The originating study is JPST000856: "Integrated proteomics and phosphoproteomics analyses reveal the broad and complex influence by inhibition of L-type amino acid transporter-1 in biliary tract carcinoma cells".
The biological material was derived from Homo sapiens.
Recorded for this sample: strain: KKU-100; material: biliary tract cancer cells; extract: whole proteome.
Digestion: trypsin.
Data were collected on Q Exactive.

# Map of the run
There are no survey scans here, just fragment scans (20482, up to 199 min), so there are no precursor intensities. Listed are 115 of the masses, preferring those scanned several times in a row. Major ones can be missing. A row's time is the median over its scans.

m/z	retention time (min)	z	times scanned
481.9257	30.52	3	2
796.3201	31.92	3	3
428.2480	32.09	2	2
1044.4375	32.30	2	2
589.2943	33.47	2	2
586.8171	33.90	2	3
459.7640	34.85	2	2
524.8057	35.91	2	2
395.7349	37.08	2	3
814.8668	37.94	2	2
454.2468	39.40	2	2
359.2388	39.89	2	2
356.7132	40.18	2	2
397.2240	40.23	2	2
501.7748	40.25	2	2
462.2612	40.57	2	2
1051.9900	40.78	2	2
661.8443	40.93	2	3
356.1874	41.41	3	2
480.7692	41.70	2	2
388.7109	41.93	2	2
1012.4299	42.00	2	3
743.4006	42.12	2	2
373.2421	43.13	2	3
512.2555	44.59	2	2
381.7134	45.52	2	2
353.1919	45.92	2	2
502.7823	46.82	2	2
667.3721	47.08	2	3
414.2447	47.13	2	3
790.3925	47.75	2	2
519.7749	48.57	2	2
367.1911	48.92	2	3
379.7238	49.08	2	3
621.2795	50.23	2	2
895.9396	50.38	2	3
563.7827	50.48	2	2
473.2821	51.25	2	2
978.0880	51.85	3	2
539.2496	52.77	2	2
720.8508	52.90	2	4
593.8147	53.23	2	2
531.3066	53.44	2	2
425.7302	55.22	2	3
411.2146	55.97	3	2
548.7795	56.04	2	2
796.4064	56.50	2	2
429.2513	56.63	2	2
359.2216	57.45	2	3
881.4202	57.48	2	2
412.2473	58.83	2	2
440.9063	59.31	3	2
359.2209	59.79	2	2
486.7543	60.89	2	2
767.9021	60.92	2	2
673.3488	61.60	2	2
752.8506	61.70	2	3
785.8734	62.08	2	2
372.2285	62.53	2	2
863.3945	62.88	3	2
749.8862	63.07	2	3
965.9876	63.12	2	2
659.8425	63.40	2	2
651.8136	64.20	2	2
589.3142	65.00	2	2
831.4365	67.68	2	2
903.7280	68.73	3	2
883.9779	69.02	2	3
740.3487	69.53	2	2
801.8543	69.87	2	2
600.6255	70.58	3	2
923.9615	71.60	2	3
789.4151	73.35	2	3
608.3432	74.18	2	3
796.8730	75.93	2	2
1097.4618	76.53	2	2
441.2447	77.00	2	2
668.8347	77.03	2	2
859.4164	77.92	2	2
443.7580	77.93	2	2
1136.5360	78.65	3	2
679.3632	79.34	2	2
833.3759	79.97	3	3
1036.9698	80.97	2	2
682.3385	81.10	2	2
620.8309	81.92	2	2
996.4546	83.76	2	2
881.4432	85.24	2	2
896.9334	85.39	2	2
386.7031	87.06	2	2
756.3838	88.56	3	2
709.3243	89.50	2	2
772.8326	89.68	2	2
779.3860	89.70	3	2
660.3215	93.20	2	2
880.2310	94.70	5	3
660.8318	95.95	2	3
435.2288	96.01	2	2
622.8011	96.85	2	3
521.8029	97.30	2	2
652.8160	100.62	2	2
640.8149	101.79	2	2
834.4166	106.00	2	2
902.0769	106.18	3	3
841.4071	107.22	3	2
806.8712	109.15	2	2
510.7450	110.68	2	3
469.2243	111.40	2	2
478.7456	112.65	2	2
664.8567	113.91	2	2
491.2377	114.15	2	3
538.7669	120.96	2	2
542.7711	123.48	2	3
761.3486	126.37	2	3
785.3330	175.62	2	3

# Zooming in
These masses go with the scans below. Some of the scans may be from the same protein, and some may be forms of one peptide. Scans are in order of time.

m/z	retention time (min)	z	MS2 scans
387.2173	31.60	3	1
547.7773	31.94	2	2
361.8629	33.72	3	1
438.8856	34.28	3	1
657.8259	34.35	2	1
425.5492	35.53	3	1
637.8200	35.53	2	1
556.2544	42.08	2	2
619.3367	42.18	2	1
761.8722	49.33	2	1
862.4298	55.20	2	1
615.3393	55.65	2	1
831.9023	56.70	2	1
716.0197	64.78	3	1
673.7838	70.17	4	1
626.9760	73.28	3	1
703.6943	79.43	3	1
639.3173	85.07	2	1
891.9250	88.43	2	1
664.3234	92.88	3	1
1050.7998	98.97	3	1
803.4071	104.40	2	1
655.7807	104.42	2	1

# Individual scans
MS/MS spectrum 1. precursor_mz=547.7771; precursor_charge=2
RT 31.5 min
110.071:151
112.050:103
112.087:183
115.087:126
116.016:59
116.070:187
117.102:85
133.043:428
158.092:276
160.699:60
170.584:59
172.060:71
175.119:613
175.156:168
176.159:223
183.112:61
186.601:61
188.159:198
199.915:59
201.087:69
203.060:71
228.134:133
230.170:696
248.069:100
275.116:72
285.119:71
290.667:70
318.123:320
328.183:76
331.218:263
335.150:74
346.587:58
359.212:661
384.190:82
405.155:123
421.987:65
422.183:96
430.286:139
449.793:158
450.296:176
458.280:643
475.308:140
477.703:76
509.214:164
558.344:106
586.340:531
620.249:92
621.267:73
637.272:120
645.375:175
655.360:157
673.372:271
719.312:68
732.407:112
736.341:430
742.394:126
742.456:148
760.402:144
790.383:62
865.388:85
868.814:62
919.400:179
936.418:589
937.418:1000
Assigned peaks: 175.119 [y(1)], 335.150 [y(2)], 422.183 [y(3)], 509.214 [y(4)], 637.272 [y(5)], 736.341 [y(6)], 359.212 [b(1)], 458.280 [b(2)], 586.340 [b(3)], 673.372 [b(4)], 760.402 [b(5)], 158.092 [y(1)-NH3], 318.123 [y(2)-NH3], 405.155 [y(3)-NH3], 620.249 [y(5)-NH3], 719.312 [y(6)-NH3], 655.360 [b(4)-H2O], 742.394 [b(5)-H2O], 331.218 [a(1)], 430.286 [a(2)], 558.344 [a(3)], 645.375 [a(4)], 732.407 [a(5)], 228.134 [VQ internal], 248.069 [SC[Carbamidomethyl] internal], 112.087 [imm. R-NH3], 133.043 [imm. C(cam)], 230.170 [cleaved tag]
Interpretation: [TMT6plex]-EVQSSC[Carbamidomethyl]R
ID confidence: secure
Other contenders: -
Protein: A-kinase anchor protein 17A (AKAP17A, Q02040)

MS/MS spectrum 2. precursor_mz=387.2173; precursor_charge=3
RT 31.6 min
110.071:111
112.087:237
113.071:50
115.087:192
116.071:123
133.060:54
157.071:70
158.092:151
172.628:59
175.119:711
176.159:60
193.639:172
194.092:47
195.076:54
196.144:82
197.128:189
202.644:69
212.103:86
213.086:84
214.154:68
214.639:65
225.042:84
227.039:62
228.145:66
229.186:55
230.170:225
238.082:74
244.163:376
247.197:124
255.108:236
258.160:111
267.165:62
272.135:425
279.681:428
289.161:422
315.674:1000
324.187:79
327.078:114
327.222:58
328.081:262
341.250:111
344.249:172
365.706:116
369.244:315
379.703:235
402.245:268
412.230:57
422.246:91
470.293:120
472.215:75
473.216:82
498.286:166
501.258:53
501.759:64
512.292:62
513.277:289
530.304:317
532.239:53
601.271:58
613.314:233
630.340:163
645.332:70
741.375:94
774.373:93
Assigned peaks: 175.119 [y(1)], 289.161 [y(2)], 402.245 [y(3)], 530.304 [y(4)], 645.332 [y(5)], 774.373 [y(6)], 193.639 [b(1) 2+], 258.160 [b(2) 2+], 630.340 [b(3)], 315.674 [b(3) 2+], 379.703 [b(4) 2+], 158.092 [y(1)-NH3], 272.135 [y(2)-NH3], 512.292 [y(4)-H2O], 513.277 [y(4)-NH3], 498.286 [b(2)-NH3], 613.314 [b(3)-NH3], 741.375 [b(4)-NH3], 112.087 [imm. R-NH3], 230.170 [cleaved tag]
Interpretation: [TMT6plex]-REDQINR
ID confidence: secure
Other contenders: -
Protein: Large ribosomal subunit protein uL30 (RPL7, P18124)

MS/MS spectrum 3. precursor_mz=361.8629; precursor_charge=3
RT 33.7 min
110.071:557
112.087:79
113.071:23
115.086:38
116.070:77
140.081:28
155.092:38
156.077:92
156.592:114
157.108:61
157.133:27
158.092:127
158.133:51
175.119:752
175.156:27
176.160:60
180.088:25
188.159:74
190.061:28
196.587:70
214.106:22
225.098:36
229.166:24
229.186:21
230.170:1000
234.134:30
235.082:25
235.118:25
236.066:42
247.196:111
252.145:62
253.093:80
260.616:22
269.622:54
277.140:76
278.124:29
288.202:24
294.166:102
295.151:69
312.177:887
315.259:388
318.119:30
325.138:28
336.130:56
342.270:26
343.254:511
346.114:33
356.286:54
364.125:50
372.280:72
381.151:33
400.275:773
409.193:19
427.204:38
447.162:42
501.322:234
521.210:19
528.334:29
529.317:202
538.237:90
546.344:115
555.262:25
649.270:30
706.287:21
Assigned peaks: 175.119 [y(1)], 312.177 [y(2)], 156.592 [y(2) 2+], 427.204 [y(3)], 214.106 [y(3) 2+], 555.262 [y(4)], 343.254 [b(1)], 400.275 [b(2)], 529.317 [b(3)], 157.108 [y(1)-H2O], 158.092 [y(1)-NH3], 294.166 [y(2)-H2O], 295.151 [y(2)-NH3], 409.193 [y(3)-H2O], 538.237 [y(4)-NH3], 269.622 [y(4)-NH3 2+], 315.259 [a(1)], 372.280 [a(2)], 501.322 [a(3)], 225.098 [DH-CO internal], 253.093 [DH internal], 381.151 [QDH internal], 110.071 [imm. H], 112.087 [imm. R-NH3], 230.170 [cleaved tag]
Interpretation: [TMT6plex]-IGEQDHR
ID confidence: secure
Other contenders: -
Protein: BCL2/adenovirus E1B 19 kDa protein-interacting protein 2 (BNIP2, Q12982)

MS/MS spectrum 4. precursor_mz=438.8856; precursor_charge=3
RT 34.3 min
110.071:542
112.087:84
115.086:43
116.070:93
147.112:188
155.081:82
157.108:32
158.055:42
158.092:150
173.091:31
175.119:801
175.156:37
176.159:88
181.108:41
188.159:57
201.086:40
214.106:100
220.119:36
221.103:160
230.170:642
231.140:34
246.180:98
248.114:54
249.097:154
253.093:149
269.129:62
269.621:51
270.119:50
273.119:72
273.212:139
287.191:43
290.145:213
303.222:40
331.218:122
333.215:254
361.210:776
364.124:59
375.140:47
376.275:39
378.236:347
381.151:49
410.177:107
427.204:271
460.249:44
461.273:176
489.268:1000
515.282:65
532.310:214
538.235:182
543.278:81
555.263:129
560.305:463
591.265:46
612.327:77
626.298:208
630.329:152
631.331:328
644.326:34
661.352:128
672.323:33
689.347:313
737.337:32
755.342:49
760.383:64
Assigned peaks: 175.119 [y(1)], 290.145 [y(2)], 427.204 [y(3)], 214.106 [y(3) 2+], 555.263 [y(4)], 626.298 [y(5)], 755.342 [y(6)], 361.210 [b(1)], 489.268 [b(2)], 560.305 [b(3)], 689.347 [b(4)], 760.383 [b(5)], 157.108 [y(1)-H2O], 158.092 [y(1)-NH3], 273.119 [y(2)-NH3], 410.177 [y(3)-NH3], 538.235 [y(4)-NH3], 269.129 [y(4)-H2O 2+], 269.621 [y(4)-NH3 2+], 737.337 [y(6)-H2O], 543.278 [b(3)-NH3], 672.323 [b(4)-NH3], 333.215 [a(1)], 461.273 [a(2)], 532.310 [a(3)], 661.352 [a(4)], 173.091 [AE-CO internal], 201.086 [AE internal], 253.093 [HD internal], 381.151 [QHD internal], 110.071 [imm. H], 112.087 [imm. R-NH3], 230.170 [cleaved tag]
Interpretation: [TMT6plex]-MQAEAQHDR
ID confidence: secure
Other contenders: -
Protein: Serine/threonine-protein kinase TAO1 (TAOK1, Q7L7X3)

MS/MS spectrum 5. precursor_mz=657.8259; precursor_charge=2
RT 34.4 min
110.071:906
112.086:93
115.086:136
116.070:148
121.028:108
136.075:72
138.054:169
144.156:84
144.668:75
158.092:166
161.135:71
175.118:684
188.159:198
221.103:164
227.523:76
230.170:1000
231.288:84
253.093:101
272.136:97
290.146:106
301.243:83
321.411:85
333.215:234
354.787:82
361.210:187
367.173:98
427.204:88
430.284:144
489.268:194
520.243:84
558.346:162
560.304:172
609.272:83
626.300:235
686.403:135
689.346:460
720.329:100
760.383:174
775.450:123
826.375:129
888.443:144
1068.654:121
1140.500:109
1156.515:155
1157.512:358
Same neutral mass as scan 4, in a different charge state and at about the same time. The peaks in common include scan 4's b(2), b(3), b(4), b(5), y(1), y(2), y(3) and y(5).
Assigned peaks: 175.118 [y(1)], 290.146 [y(2)], 427.204 [y(3)], 626.300 [y(5)], 826.375 [y(7)], 361.210 [b(1)], 489.268 [b(2)], 560.304 [b(3)], 689.346 [b(4)], 760.383 [b(5)], 888.443 [b(6)], 158.092 [y(1)-NH3], 272.136 [y(2)-H2O], 609.272 [y(5)-NH3], 333.215 [a(1)], 253.093 [HD internal], 110.071 [imm. H], 112.086 [imm. R-NH3], 230.170 [cleaved tag]
Interpretation: [TMT6plex]-MQAEAQHDR
ID confidence: secure
Other contenders: -
Protein: Serine/threonine-protein kinase TAO1 (TAOK1, Q7L7X3)

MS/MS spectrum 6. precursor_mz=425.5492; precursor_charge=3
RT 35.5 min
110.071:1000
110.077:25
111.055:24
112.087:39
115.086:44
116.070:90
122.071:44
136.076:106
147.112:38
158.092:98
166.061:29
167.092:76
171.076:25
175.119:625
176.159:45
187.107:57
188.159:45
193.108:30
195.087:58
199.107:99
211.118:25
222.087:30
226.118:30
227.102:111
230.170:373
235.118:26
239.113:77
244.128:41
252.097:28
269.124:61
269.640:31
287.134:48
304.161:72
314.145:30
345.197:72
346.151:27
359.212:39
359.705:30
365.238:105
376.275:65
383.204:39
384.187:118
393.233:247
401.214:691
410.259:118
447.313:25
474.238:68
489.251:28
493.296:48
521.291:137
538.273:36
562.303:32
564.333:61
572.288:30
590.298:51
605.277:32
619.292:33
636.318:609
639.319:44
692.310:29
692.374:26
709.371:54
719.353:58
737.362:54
Assigned peaks: 175.119 [y(1)], 304.161 [y(2)], 401.214 [y(3)], 538.273 [y(4)], 269.640 [y(4) 2+], 639.319 [y(5)], 393.233 [b(1)], 521.291 [b(2)], 636.318 [b(3)], 737.362 [b(4)], 158.092 [y(1)-NH3], 287.134 [y(2)-NH3], 383.204 [y(3)-H2O], 384.187 [y(3)-NH3], 619.292 [b(3)-NH3], 719.353 [b(4)-H2O], 365.238 [a(1)], 493.296 [a(2)], 709.371 [a(4)], 199.107 [PE-CO internal], 211.118 [TH-CO internal], 227.102 [PE internal], 235.118 [HP internal], 239.113 [TH internal], 110.071 [imm. H], 112.087 [imm. R-NH3], 136.076 [imm. Y], 230.170 [cleaved tag]
Interpretation: [TMT6plex]-YQDTHPER
ID confidence: secure
Other contenders: -
Protein: Mannose-1-phosphate guanylyltransferase regulatory subunit alpha (GMPPA, Q96IJ6)

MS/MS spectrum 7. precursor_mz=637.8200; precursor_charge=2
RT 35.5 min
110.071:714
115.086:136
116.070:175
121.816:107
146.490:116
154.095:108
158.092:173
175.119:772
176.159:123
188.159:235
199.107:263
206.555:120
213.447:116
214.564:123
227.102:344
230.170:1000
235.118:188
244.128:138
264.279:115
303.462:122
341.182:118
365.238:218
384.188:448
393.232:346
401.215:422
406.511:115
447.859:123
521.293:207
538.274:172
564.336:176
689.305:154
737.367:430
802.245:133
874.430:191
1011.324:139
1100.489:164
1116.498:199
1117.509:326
Same neutral mass as scan 6, in a different charge state and at about the same time. The peaks in common include that scan's b(1), b(2), b(4), y(1), y(3) and y(4).
Assigned peaks: 175.119 [y(1)], 401.215 [y(3)], 538.274 [y(4)], 393.232 [b(1)], 521.293 [b(2)], 737.367 [b(4)], 874.430 [b(5)], 158.092 [y(1)-NH3], 384.188 [y(3)-NH3], 365.238 [a(1)], 199.107 [PE-CO internal], 227.102 [PE internal], 235.118 [HP internal], 110.071 [imm. H], 230.170 [cleaved tag]
Interpretation: [TMT6plex]-YQDTHPER
ID confidence: probable
Other contenders: -
Protein: Mannose-1-phosphate guanylyltransferase regulatory subunit alpha (GMPPA, Q96IJ6)

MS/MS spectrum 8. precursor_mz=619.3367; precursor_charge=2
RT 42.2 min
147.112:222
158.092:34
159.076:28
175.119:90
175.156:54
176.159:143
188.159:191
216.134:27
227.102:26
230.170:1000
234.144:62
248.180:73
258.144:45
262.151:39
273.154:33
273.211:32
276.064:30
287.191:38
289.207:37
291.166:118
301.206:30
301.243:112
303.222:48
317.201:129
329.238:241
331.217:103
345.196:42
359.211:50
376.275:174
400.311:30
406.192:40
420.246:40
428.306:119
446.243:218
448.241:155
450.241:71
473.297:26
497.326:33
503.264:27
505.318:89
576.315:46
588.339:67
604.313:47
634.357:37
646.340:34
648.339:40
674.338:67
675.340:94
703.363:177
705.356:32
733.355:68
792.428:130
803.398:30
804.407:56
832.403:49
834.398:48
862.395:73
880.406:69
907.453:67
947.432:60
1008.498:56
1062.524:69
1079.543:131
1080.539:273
Assigned peaks: 376.275 [y(1)], 505.318 [y(2)], 634.357 [y(3)], 792.428 [y(5)], 907.453 [y(6)], 331.217 [b(1)], 446.243 [b(2)], 503.264 [b(3)], 604.313 [b(4)], 733.355 [b(5)], 862.395 [b(6)], 303.222 [a(1)], 576.315 [a(4)], 705.356 [a(5)], 834.398 [a(6)], 230.170 [cleaved tag]
Interpretation: [TMT6plex]-TDGTEEK[TMT6plex]
ID confidence: secure
Other contenders: -
Protein: Wings apart-like protein homolog (WAPL, Q7Z5K2)

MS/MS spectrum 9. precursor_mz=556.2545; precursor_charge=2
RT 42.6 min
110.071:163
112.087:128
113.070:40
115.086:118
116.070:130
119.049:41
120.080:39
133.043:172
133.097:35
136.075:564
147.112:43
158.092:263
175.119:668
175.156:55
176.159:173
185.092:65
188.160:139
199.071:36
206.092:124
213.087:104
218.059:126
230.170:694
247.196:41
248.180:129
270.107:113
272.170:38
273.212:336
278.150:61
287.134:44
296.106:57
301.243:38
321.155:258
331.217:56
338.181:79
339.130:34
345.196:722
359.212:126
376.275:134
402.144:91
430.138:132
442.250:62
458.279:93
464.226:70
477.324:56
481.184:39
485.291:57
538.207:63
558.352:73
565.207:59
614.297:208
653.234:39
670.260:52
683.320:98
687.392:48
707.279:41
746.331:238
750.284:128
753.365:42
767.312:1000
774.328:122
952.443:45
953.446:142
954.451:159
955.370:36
Assigned peaks: 175.119 [y(1)], 338.181 [y(2)], 670.260 [y(5)], 767.312 [y(6)], 345.196 [b(1)], 442.250 [b(2)], 614.297 [b(4)], 774.328 [b(5)], 158.092 [y(1)-NH3], 321.155 [y(2)-NH3], 481.184 [y(3)-NH3], 538.207 [y(4)-NH3], 653.234 [y(5)-NH3], 750.284 [y(6)-NH3], 746.331 [a(5)], 185.092 [PD-CO internal], 213.087 [PD internal], 218.059 [GC[Carbamidomethyl] internal], 270.107 [PDG internal], 430.138 [PDGC[Carbamidomethyl] internal], 112.087 [imm. R-NH3], 133.043 [imm. C(cam)], 136.075 [imm. Y], 230.170 [cleaved tag]
Interpretation: [TMT6plex]-DPDGC[Carbamidomethyl]YR
ID confidence: probable
Other contenders: -
Protein: Cytochrome c oxidase assembly factor 7 (COA7, Q96BR5)

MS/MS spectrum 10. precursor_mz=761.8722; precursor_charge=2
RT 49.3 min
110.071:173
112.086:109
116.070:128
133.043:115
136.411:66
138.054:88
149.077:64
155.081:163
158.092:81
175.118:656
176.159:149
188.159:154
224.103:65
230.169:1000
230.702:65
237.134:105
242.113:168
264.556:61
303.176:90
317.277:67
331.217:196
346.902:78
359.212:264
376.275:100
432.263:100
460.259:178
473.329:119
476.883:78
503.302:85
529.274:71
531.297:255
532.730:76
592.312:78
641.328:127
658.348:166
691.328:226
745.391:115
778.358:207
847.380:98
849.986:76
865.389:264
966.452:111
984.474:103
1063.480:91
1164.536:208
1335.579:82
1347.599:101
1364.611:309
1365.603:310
Assigned peaks: 175.118 [y(1)], 658.348 [y(6)], 1063.480 [y(10)], 1164.536 [y(11)], 359.212 [b(1)], 460.259 [b(2)], 531.297 [b(3)], 691.328 [b(4)], 778.358 [b(5)], 865.389 [b(6)], 158.092 [y(1)-NH3], 641.328 [y(6)-NH3], 847.380 [b(6)-H2O], 331.217 [a(1)], 432.263 [a(2)], 503.302 [a(3)], 155.081 [PG internal], 224.103 [SPG-H2O internal], 242.113 [SPG internal], 112.086 [imm. R-NH3], 133.043 [imm. C(cam)], 230.169 [cleaved tag]
Interpretation: [TMT6plex]-ETAC[Carbamidomethyl]SSPGSIER
ID confidence: secure
Other contenders: -
Protein: Interleukin-1 receptor-associated kinase-like 2 (IRAK2, O43187)

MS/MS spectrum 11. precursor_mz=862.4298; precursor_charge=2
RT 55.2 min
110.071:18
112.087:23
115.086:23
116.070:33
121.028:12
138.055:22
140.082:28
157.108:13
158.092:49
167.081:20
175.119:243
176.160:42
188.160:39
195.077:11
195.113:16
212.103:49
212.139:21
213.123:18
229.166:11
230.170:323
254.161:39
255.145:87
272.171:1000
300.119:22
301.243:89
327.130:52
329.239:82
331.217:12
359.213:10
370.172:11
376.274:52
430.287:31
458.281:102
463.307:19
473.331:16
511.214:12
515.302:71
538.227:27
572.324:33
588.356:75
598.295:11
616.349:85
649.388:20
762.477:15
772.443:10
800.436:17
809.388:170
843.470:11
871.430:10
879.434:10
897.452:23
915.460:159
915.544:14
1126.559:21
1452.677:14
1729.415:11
Assigned peaks: 175.119 [y(1)], 272.171 [y(2)], 598.295 [y(5)], 809.388 [y(7)], 329.239 [b(1)], 458.281 [b(2)], 515.302 [b(3)], 616.349 [b(4)], 800.436 [b(6)], 915.460 [b(7)], 1126.559 [b(9)], 1452.677 [b(12)], 157.108 [y(1)-H2O], 158.092 [y(1)-NH3], 254.161 [y(2)-H2O], 255.145 [y(2)-NH3], 370.172 [y(3)-NH3], 897.452 [b(7)-H2O], 301.243 [a(1)], 430.287 [a(2)], 588.356 [a(4)], 772.443 [a(6)], 212.103 [PN internal], 300.119 [PSD internal], 327.130 [DPN internal], 511.214 [PSDPN internal], 538.227 [PNPND internal], 112.087 [imm. R-NH3], 230.170 [cleaved tag]
Interpretation: [TMT6plex]-VEGTPSDPNPNDPR
ID confidence: secure
Other contenders: -
Protein: Mannose-1-phosphate guanylyltransferase regulatory subunit alpha (GMPPA, Q96IJ6)

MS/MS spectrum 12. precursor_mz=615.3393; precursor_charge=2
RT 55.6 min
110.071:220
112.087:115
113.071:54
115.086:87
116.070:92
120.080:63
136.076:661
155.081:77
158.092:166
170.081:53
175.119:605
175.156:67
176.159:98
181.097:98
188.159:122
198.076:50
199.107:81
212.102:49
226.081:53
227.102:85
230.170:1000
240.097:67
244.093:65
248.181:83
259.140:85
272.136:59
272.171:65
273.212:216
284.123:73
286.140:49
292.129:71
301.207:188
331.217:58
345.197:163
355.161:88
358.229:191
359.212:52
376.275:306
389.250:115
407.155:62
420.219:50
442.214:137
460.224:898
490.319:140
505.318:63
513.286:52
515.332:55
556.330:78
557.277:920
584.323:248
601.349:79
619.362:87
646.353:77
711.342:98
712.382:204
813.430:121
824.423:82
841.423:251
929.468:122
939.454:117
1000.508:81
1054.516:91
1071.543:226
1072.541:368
Assigned peaks: 175.119 [y(1)], 389.250 [y(3)], 646.353 [y(5)], 929.468 [y(8)], 301.207 [b(1)], 358.229 [b(2)], 584.323 [b(4)], 712.382 [b(5)], 841.423 [b(6)], 158.092 [y(1)-NH3], 259.140 [y(2)-NH3], 273.212 [a(1)], 556.330 [a(4)], 813.430 [a(6)], 284.123 [GPE internal], 355.161 [PEQ internal], 112.087 [imm. R-NH3], 230.170 [cleaved tag]
Interpretation: [TMT6plex]-AGPEQELTR
ID confidence: secure
Other contenders: -
Protein: Conserved oligomeric Golgi complex subunit 7 (COG7, P83436)

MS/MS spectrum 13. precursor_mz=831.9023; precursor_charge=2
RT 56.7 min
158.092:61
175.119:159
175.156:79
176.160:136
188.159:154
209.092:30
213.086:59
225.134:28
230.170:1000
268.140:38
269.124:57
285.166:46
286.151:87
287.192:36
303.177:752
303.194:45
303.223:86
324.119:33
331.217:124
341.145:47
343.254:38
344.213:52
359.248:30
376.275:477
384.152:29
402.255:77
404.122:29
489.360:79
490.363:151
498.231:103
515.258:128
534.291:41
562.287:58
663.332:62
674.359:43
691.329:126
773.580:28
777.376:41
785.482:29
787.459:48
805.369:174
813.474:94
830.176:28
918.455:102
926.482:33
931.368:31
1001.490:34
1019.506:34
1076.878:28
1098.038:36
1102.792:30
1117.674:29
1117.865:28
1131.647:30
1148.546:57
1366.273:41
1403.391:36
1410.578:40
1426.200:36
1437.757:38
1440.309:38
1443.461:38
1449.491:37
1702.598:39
Assigned peaks: 175.119 [y(1)], 303.177 [y(2)], 515.258 [y(4)], 331.217 [b(1)], 402.255 [b(2)], 562.287 [b(3)], 691.329 [b(4)], 805.369 [b(5)], 918.455 [b(6)], 1019.506 [b(7)], 1148.546 [b(8)], 158.092 [y(1)-NH3], 285.166 [y(2)-H2O], 286.151 [y(2)-NH3], 498.231 [y(4)-NH3], 1001.490 [b(7)-H2O], 303.223 [a(1)], 534.291 [a(3)], 663.332 [a(4)], 777.376 [a(5)], 341.145 [PDQ internal], 404.122 [C[Carbamidomethyl]EN internal], 230.170 [cleaved tag]
Interpretation: [TMT6plex]-TAC[Carbamidomethyl]ENLTEPDQR
ID confidence: secure
Other contenders: -
Protein: DNA topoisomerase 3-alpha (TOP3A, Q13472)

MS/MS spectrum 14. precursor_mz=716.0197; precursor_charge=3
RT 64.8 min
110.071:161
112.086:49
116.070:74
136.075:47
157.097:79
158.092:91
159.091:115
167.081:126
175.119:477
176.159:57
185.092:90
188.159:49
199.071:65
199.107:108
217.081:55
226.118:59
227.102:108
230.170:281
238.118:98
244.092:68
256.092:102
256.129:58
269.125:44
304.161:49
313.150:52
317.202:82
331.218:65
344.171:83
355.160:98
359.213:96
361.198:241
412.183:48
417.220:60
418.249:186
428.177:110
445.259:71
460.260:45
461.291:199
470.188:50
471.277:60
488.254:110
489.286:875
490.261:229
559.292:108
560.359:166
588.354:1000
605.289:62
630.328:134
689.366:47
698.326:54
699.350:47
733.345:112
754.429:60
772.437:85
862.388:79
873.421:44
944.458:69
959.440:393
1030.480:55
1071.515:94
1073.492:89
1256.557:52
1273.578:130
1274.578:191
Assigned peaks: 175.119 [y(1)], 304.161 [y(2)], 490.261 [y(4)], 605.289 [y(5)], 733.345 [y(6)], 862.388 [y(7)], 959.440 [y(8)], 1030.480 [y(9)], 317.202 [b(1)], 418.249 [b(2)], 489.286 [b(3)], 588.354 [b(4)], 772.437 [b(6)], 158.092 [y(1)-NH3], 471.277 [b(3)-H2O], 754.429 [b(6)-H2O], 461.291 [a(3)], 560.359 [a(4)], 157.097 [PS-CO internal], 167.081 [PS-H2O internal], 185.092 [PS internal], 199.071 [DT-H2O internal], 199.107 [PE-CO internal], 217.081 [DT internal], 227.102 [PE internal], 238.118 [PSA-H2O internal], 244.092 [QD internal], 256.129 [PSA internal], 313.150 [PSAG internal], 355.160 [PEQ internal], 428.177 [PSAGD internal], 470.188 [PEQD internal], 112.086 [imm. R-NH3], 230.170 [cleaved tag]
Interpretation: [TMT6plex]-STAVPSAGDTAPEQDSVER
ID confidence: secure
Other contenders: -
Protein: Chromosome transmission fidelity protein 18 homolog (CHTF18, Q8WVB6)

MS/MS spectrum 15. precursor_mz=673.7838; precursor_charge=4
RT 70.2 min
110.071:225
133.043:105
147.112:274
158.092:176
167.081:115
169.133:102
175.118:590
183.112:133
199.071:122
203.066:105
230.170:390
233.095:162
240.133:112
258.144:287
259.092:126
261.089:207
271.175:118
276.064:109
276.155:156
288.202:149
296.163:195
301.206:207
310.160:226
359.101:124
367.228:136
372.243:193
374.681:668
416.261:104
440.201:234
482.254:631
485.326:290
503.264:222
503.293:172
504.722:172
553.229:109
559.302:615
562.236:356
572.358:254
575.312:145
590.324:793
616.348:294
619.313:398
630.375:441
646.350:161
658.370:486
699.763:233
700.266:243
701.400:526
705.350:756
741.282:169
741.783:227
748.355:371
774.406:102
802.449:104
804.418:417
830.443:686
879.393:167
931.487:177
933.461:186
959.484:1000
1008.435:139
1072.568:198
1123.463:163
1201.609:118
Assigned peaks: 175.118 [y(1)], 288.202 [y(2)], 416.261 [y(3)], 503.293 [y(4)], 590.324 [y(5)], 705.350 [y(6)], 804.418 [y(7)], 933.461 [y(8)], 367.228 [b(1)], 482.254 [b(2)], 619.313 [b(3)], 310.160 [b(3) 2+], 748.355 [b(4)], 374.681 [b(4) 2+], 879.393 [b(5)], 440.201 [b(5) 2+], 1008.435 [b(6)], 504.722 [b(6) 2+], 1123.463 [b(7)], 562.236 [b(7) 2+], 699.763 [b(9) 2+], 158.092 [y(1)-NH3], 271.175 [y(2)-NH3], 553.229 [b(7)-H2O 2+], 741.282 [b(10)-H2O 2+], 203.066 [DS internal], 233.095 [EM-CO internal], 261.089 [EM internal], 276.064 [DC[Carbamidomethyl] internal], 110.071 [imm. H], 133.043 [imm. C(cam)], 230.170 [cleaved tag], 700.266 [b(9) 2+ isotope], 741.783 [b(10)-H2O 2+ isotope]
Interpretation: [TMT6plex]-HDHEMEDC[Carbamidomethyl]DTEMEVDSSQLR
ID confidence: secure
Other contenders: -
Protein: Ran-binding protein 9 (RANBP9, Q96S59)

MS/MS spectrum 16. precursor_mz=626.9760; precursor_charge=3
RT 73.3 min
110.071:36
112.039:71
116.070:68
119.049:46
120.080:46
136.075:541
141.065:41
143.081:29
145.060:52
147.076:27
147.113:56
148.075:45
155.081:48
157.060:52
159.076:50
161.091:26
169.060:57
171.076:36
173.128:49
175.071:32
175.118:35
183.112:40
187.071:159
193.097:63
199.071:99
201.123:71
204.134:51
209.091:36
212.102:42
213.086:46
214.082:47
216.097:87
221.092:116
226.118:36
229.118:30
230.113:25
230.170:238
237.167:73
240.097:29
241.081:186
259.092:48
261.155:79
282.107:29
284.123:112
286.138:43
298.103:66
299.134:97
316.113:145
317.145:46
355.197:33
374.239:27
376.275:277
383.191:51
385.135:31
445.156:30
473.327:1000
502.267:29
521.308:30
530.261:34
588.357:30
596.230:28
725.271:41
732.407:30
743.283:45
Assigned peaks: 376.275 [y(1)], 473.327 [y(2)], 237.167 [y(2) 2+], 588.357 [y(3)], 732.407 [y(5)], 259.092 [b(2)], 316.113 [b(3)], 445.156 [b(4)], 241.081 [b(2)-H2O], 298.103 [b(3)-H2O], 743.283 [b(7)-H2O], 299.134 [SQT-H2O internal], 317.145 [SQT internal], 230.170 [cleaved tag]
Interpretation: [Acetyl]-SEGESQTVLSSGSDPK[TMT6plex]
ID confidence: probable
Other contenders: -
Protein: Nuclear receptor-binding protein (NRBP1, Q9UHY1)

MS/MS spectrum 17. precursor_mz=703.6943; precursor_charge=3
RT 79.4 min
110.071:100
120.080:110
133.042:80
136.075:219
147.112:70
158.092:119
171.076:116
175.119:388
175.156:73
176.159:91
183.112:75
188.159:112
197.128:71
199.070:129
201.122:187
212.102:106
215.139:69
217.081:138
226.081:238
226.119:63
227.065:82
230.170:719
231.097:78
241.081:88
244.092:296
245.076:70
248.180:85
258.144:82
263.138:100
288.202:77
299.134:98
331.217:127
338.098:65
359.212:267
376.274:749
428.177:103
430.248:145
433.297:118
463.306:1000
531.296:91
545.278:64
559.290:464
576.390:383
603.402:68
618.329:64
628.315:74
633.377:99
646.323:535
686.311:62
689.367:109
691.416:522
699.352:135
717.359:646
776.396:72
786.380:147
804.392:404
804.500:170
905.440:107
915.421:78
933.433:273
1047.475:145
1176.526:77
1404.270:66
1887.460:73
Assigned peaks: 376.274 [y(1)], 463.306 [y(2)], 576.390 [y(3)], 691.416 [y(4)], 804.500 [y(5)], 359.212 [b(1)], 430.248 [b(2)], 559.290 [b(3)], 646.323 [b(4)], 717.359 [b(5)], 804.392 [b(6)], 933.433 [b(7)], 1047.475 [b(8)], 1176.526 [b(9)], 628.315 [b(4)-H2O], 699.352 [b(5)-H2O], 786.380 [b(6)-H2O], 915.421 [b(7)-H2O], 331.217 [a(1)], 531.296 [a(3)], 618.329 [a(4)], 689.367 [a(5)], 776.396 [a(6)], 905.440 [a(7)], 183.112 [IS-H2O internal], 199.070 [ES-H2O internal], 201.122 [IS internal], 217.081 [ES internal], 226.081 [EN-H2O internal], 244.092 [EN internal], 230.170 [cleaved tag]
Interpretation: [TMT6plex]-EAESASENEEIDISK[TMT6plex]
ID confidence: secure
Other contenders: -
Protein: Protein furry homolog-like (FRYL, O94915)

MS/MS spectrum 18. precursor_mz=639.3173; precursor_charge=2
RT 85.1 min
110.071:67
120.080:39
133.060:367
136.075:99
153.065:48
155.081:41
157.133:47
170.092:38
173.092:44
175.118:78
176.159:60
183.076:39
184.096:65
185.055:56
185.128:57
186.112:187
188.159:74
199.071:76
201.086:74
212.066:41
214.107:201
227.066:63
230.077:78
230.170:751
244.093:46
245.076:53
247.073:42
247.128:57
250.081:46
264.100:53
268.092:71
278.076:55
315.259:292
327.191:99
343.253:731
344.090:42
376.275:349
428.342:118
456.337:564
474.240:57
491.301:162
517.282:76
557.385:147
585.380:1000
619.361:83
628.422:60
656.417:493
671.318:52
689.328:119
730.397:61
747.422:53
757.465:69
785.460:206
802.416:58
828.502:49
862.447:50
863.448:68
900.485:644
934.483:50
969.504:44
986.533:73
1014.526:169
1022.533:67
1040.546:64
Assigned peaks: 133.060 [y(1)], 264.100 [y(2)], 343.253 [b(1)], 456.337 [b(2)], 585.380 [b(3)], 656.417 [b(4)], 785.460 [b(5)], 900.485 [b(6)], 1014.526 [b(7)], 247.073 [y(2)-NH3], 315.259 [a(1)], 428.342 [a(2)], 557.385 [a(3)], 628.422 [a(4)], 757.465 [a(5)], 986.533 [a(7)], 173.092 [EA-CO internal], 183.076 [EA-H2O internal], 201.086 [EA internal], 227.066 [ED-H2O internal], 230.077 [DN internal], 245.076 [ED internal], 230.170 [cleaved tag]
Interpretation: [TMT6plex]-LIEAEDNMN
ID confidence: secure
Other contenders: -
Protein: Small nuclear ribonucleoprotein Sm D3 (SNRPD3, P62318)

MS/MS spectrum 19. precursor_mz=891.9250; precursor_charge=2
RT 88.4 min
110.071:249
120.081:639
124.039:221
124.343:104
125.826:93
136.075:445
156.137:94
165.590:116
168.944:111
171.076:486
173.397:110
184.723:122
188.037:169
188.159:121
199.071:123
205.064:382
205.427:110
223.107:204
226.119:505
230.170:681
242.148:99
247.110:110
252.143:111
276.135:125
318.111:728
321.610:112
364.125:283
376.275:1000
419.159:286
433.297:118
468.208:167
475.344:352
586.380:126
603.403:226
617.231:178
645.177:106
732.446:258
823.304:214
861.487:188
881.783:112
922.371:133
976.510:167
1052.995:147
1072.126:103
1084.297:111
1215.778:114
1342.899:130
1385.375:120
Assigned peaks: 376.275 [y(1)], 475.344 [y(2)], 603.403 [y(3)], 732.446 [y(4)], 861.487 [y(5)], 976.510 [y(6)], 171.076 [b(2)], 318.111 [b(3)], 586.380 [y(3)-NH3], 468.208 [b(5)-CH4SO], 419.159 [GM[Oxidation]VD internal], 120.081 [imm. F], 230.170 [cleaved tag]
Interpretation: [Acetyl]-AGM[Oxidation]VDFQDEEQVK[TMT6plex]
ID confidence: secure
Other contenders: -
Protein: Cytochrome c oxidase assembly factor 7 (COA7, Q96BR5)

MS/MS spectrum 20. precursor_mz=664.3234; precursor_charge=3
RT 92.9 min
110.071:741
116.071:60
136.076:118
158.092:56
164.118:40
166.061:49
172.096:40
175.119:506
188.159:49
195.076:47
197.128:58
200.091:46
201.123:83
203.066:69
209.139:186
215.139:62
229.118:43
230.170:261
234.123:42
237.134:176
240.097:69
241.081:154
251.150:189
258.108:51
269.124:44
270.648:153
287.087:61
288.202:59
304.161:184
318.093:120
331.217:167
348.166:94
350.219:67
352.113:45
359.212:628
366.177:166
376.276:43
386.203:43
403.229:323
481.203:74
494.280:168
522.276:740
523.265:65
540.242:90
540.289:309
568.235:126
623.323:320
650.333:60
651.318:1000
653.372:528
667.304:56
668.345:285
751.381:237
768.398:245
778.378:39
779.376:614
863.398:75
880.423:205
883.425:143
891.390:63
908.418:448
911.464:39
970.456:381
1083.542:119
Assigned peaks: 175.119 [y(1)], 304.161 [y(2)], 403.229 [y(3)], 540.289 [y(4)], 270.648 [y(4) 2+], 653.372 [y(5)], 768.398 [y(6)], 883.425 [y(7)], 970.456 [y(8)], 1083.542 [y(9)], 359.212 [b(1)], 522.276 [b(2)], 651.318 [b(3)], 779.376 [b(4)], 908.418 [b(5)], 158.092 [y(1)-NH3], 386.203 [y(3)-NH3], 523.265 [y(4)-NH3], 891.390 [b(5)-NH3], 331.217 [a(1)], 494.280 [a(2)], 623.323 [a(3)], 751.381 [a(4)], 880.423 [a(5)], 201.123 [LS internal], 203.066 [SD internal], 209.139 [HV-CO internal], 229.118 [DL internal], 237.134 [HV internal], 240.097 [EQ-H2O internal], 251.150 [LH internal], 258.108 [EQ internal], 318.093 [SDD internal], 350.219 [LHV internal], 366.177 [DLH internal], 481.203 [DDLH internal], 110.071 [imm. H], 136.076 [imm. Y], 230.170 [cleaved tag]
Interpretation: [TMT6plex]-EYEQELSDDLHVER
ID confidence: secure
Other contenders: -
Protein: Large ribosomal subunit protein mL55 (MRPL55, Q7Z7F7)

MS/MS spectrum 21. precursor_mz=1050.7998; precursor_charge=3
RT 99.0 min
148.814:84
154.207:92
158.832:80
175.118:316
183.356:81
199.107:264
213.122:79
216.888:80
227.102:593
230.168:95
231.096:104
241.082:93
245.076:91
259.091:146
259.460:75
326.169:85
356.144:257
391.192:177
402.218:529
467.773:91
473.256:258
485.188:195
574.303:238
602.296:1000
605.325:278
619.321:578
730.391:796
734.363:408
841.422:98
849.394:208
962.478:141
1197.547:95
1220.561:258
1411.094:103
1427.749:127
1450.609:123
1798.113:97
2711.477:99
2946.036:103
Assigned peaks: -
Interpretation: unassigned

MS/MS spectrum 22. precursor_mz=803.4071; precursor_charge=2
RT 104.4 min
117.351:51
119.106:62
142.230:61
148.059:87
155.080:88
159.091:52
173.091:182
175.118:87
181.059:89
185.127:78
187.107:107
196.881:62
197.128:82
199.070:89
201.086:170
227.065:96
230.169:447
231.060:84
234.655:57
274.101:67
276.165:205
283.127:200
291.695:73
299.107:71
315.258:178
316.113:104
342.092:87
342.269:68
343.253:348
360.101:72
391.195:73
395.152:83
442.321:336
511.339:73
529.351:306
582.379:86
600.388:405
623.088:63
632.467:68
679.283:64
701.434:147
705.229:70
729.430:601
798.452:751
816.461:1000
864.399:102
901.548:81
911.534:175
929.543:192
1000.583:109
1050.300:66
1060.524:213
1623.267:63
Assigned peaks: 148.059 [y(1)], 343.253 [b(1)], 442.321 [b(2)], 529.351 [b(3)], 600.388 [b(4)], 729.430 [b(5)], 816.461 [b(6)], 929.543 [b(7)], 1000.583 [b(8)], 511.339 [b(3)-H2O], 582.379 [b(4)-H2O], 798.452 [b(6)-H2O], 911.534 [b(7)-H2O], 315.258 [a(1)], 701.434 [a(5)], 901.548 [a(7)], 173.091 [AQ[Deamidated]-CO internal], 185.127 [LA internal], 187.107 [VS internal], 201.086 [AQ[Deamidated] internal], 231.060 [DD internal], 316.113 [AED internal], 342.092 [EDD-H2O internal], 360.101 [EDD internal], 230.169 [cleaved tag]
Interpretation: [TMT6plex]-IVSAQ[Deamidated]SLAEDDVE
ID confidence: secure
Other contenders: -
Protein: Mitochondrial import receptor subunit TOM20 homolog (TOMM20, Q15388)

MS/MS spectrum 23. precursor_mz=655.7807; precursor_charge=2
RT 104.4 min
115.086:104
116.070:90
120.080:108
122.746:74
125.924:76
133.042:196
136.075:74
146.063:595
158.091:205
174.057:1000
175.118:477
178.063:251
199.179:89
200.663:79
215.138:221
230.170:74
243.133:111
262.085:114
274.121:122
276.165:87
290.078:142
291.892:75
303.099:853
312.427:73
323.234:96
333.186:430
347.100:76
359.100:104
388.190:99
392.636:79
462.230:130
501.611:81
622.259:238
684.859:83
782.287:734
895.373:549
Assigned peaks: 175.118 [y(1)], 276.165 [y(2)], 333.186 [y(3)], 462.230 [y(4)], 622.259 [y(5)], 782.287 [y(6)], 895.373 [y(7)], 174.057 [b(1)], 303.099 [b(2)], 158.091 [y(1)-NH3], 146.063 [a(1)], 388.190 [a(3)], 215.138 [EL-CO internal], 243.133 [EL internal], 262.085 [C[Carbamidomethyl]E-CO internal], 274.121 [LC[Carbamidomethyl] internal], 290.078 [C[Carbamidomethyl]E internal], 347.100 [C[Carbamidomethyl]EG internal], 133.042 [imm. C(cam)]
Interpretation: [Acetyl]-MELLC[Carbamidomethyl]C[Carbamidomethyl]EGTR
ID confidence: secure
Other contenders: -
Protein: G1/S-specific cyclin-D3 (CCND3, P30281)

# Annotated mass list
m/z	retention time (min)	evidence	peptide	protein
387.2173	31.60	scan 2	[TMT6plex]-REDQINR	RPL7
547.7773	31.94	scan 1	[TMT6plex]-EVQSSC[Carbamidomethyl]R	AKAP17A
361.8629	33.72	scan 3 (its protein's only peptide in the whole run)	[TMT6plex]-IGEQDHR	BNIP2 (rests on one peptide)
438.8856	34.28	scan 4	[TMT6plex]-MQAEAQHDR	TAOK1
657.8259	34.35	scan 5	[TMT6plex]-MQAEAQHDR	TAOK1
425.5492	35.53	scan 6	[TMT6plex]-YQDTHPER	GMPPA
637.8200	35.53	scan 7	[TMT6plex]-YQDTHPER	GMPPA
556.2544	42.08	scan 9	[TMT6plex]-DPDGC[Carbamidomethyl]YR	COA7
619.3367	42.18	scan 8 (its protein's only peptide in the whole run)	[TMT6plex]-TDGTEEK[TMT6plex]	WAPL (rests on one peptide)
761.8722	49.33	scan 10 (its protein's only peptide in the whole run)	[TMT6plex]-ETAC[Carbamidomethyl]SSPGSIER	IRAK2 (rests on one peptide)
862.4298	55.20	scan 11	[TMT6plex]-VEGTPSDPNPNDPR	GMPPA
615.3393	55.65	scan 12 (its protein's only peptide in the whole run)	[TMT6plex]-AGPEQELTR	COG7 (rests on one peptide)
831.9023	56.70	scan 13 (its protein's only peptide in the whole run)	[TMT6plex]-TAC[Carbamidomethyl]ENLTEPDQR	TOP3A (rests on one peptide)
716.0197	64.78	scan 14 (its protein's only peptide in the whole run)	[TMT6plex]-STAVPSAGDTAPEQDSVER	CHTF18 (rests on one peptide)
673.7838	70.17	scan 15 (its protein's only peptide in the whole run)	[TMT6plex]-HDHEMEDC[Carbamidomethyl]DTEMEVDSSQLR	RANBP9 (rests on one peptide)
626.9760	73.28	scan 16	[Acetyl]-SEGESQTVLSSGSDPK[TMT6plex]	NRBP1
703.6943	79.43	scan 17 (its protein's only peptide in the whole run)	[TMT6plex]-EAESASENEEIDISK[TMT6plex]	FRYL (rests on one peptide)
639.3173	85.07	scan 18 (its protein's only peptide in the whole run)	[TMT6plex]-LIEAEDNMN	SNRPD3 (rests on one peptide)
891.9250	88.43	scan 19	[Acetyl]-AGM[Oxidation]VDFQDEEQVK[TMT6plex]	COA7
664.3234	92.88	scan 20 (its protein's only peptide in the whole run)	[TMT6plex]-EYEQELSDDLHVER	MRPL55 (rests on one peptide)
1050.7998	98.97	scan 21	unassigned	-
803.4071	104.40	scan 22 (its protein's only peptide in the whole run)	[TMT6plex]-IVSAQ[Deamidated]SLAEDDVE	TOMM20 (rests on one peptide)
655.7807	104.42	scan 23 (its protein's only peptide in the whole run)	[Acetyl]-MELLC[Carbamidomethyl]C[Carbamidomethyl]EGTR	CCND3 (rests on one peptide)

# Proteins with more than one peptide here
- Scans 6, 7 and 11: 2 peptides of Mannose-1-phosphate guanylyltransferase regulatory subunit alpha (GMPPA, Q96IJ6). These scans cover residues 265-272 and 353-366 of its 420 residues.
- Scans 9 and 19: 2 peptides of Cytochrome c oxidase assembly factor 7 (COA7, Q96BR5). These scans cover residues 2-14 and 33-39 of its 231 residues.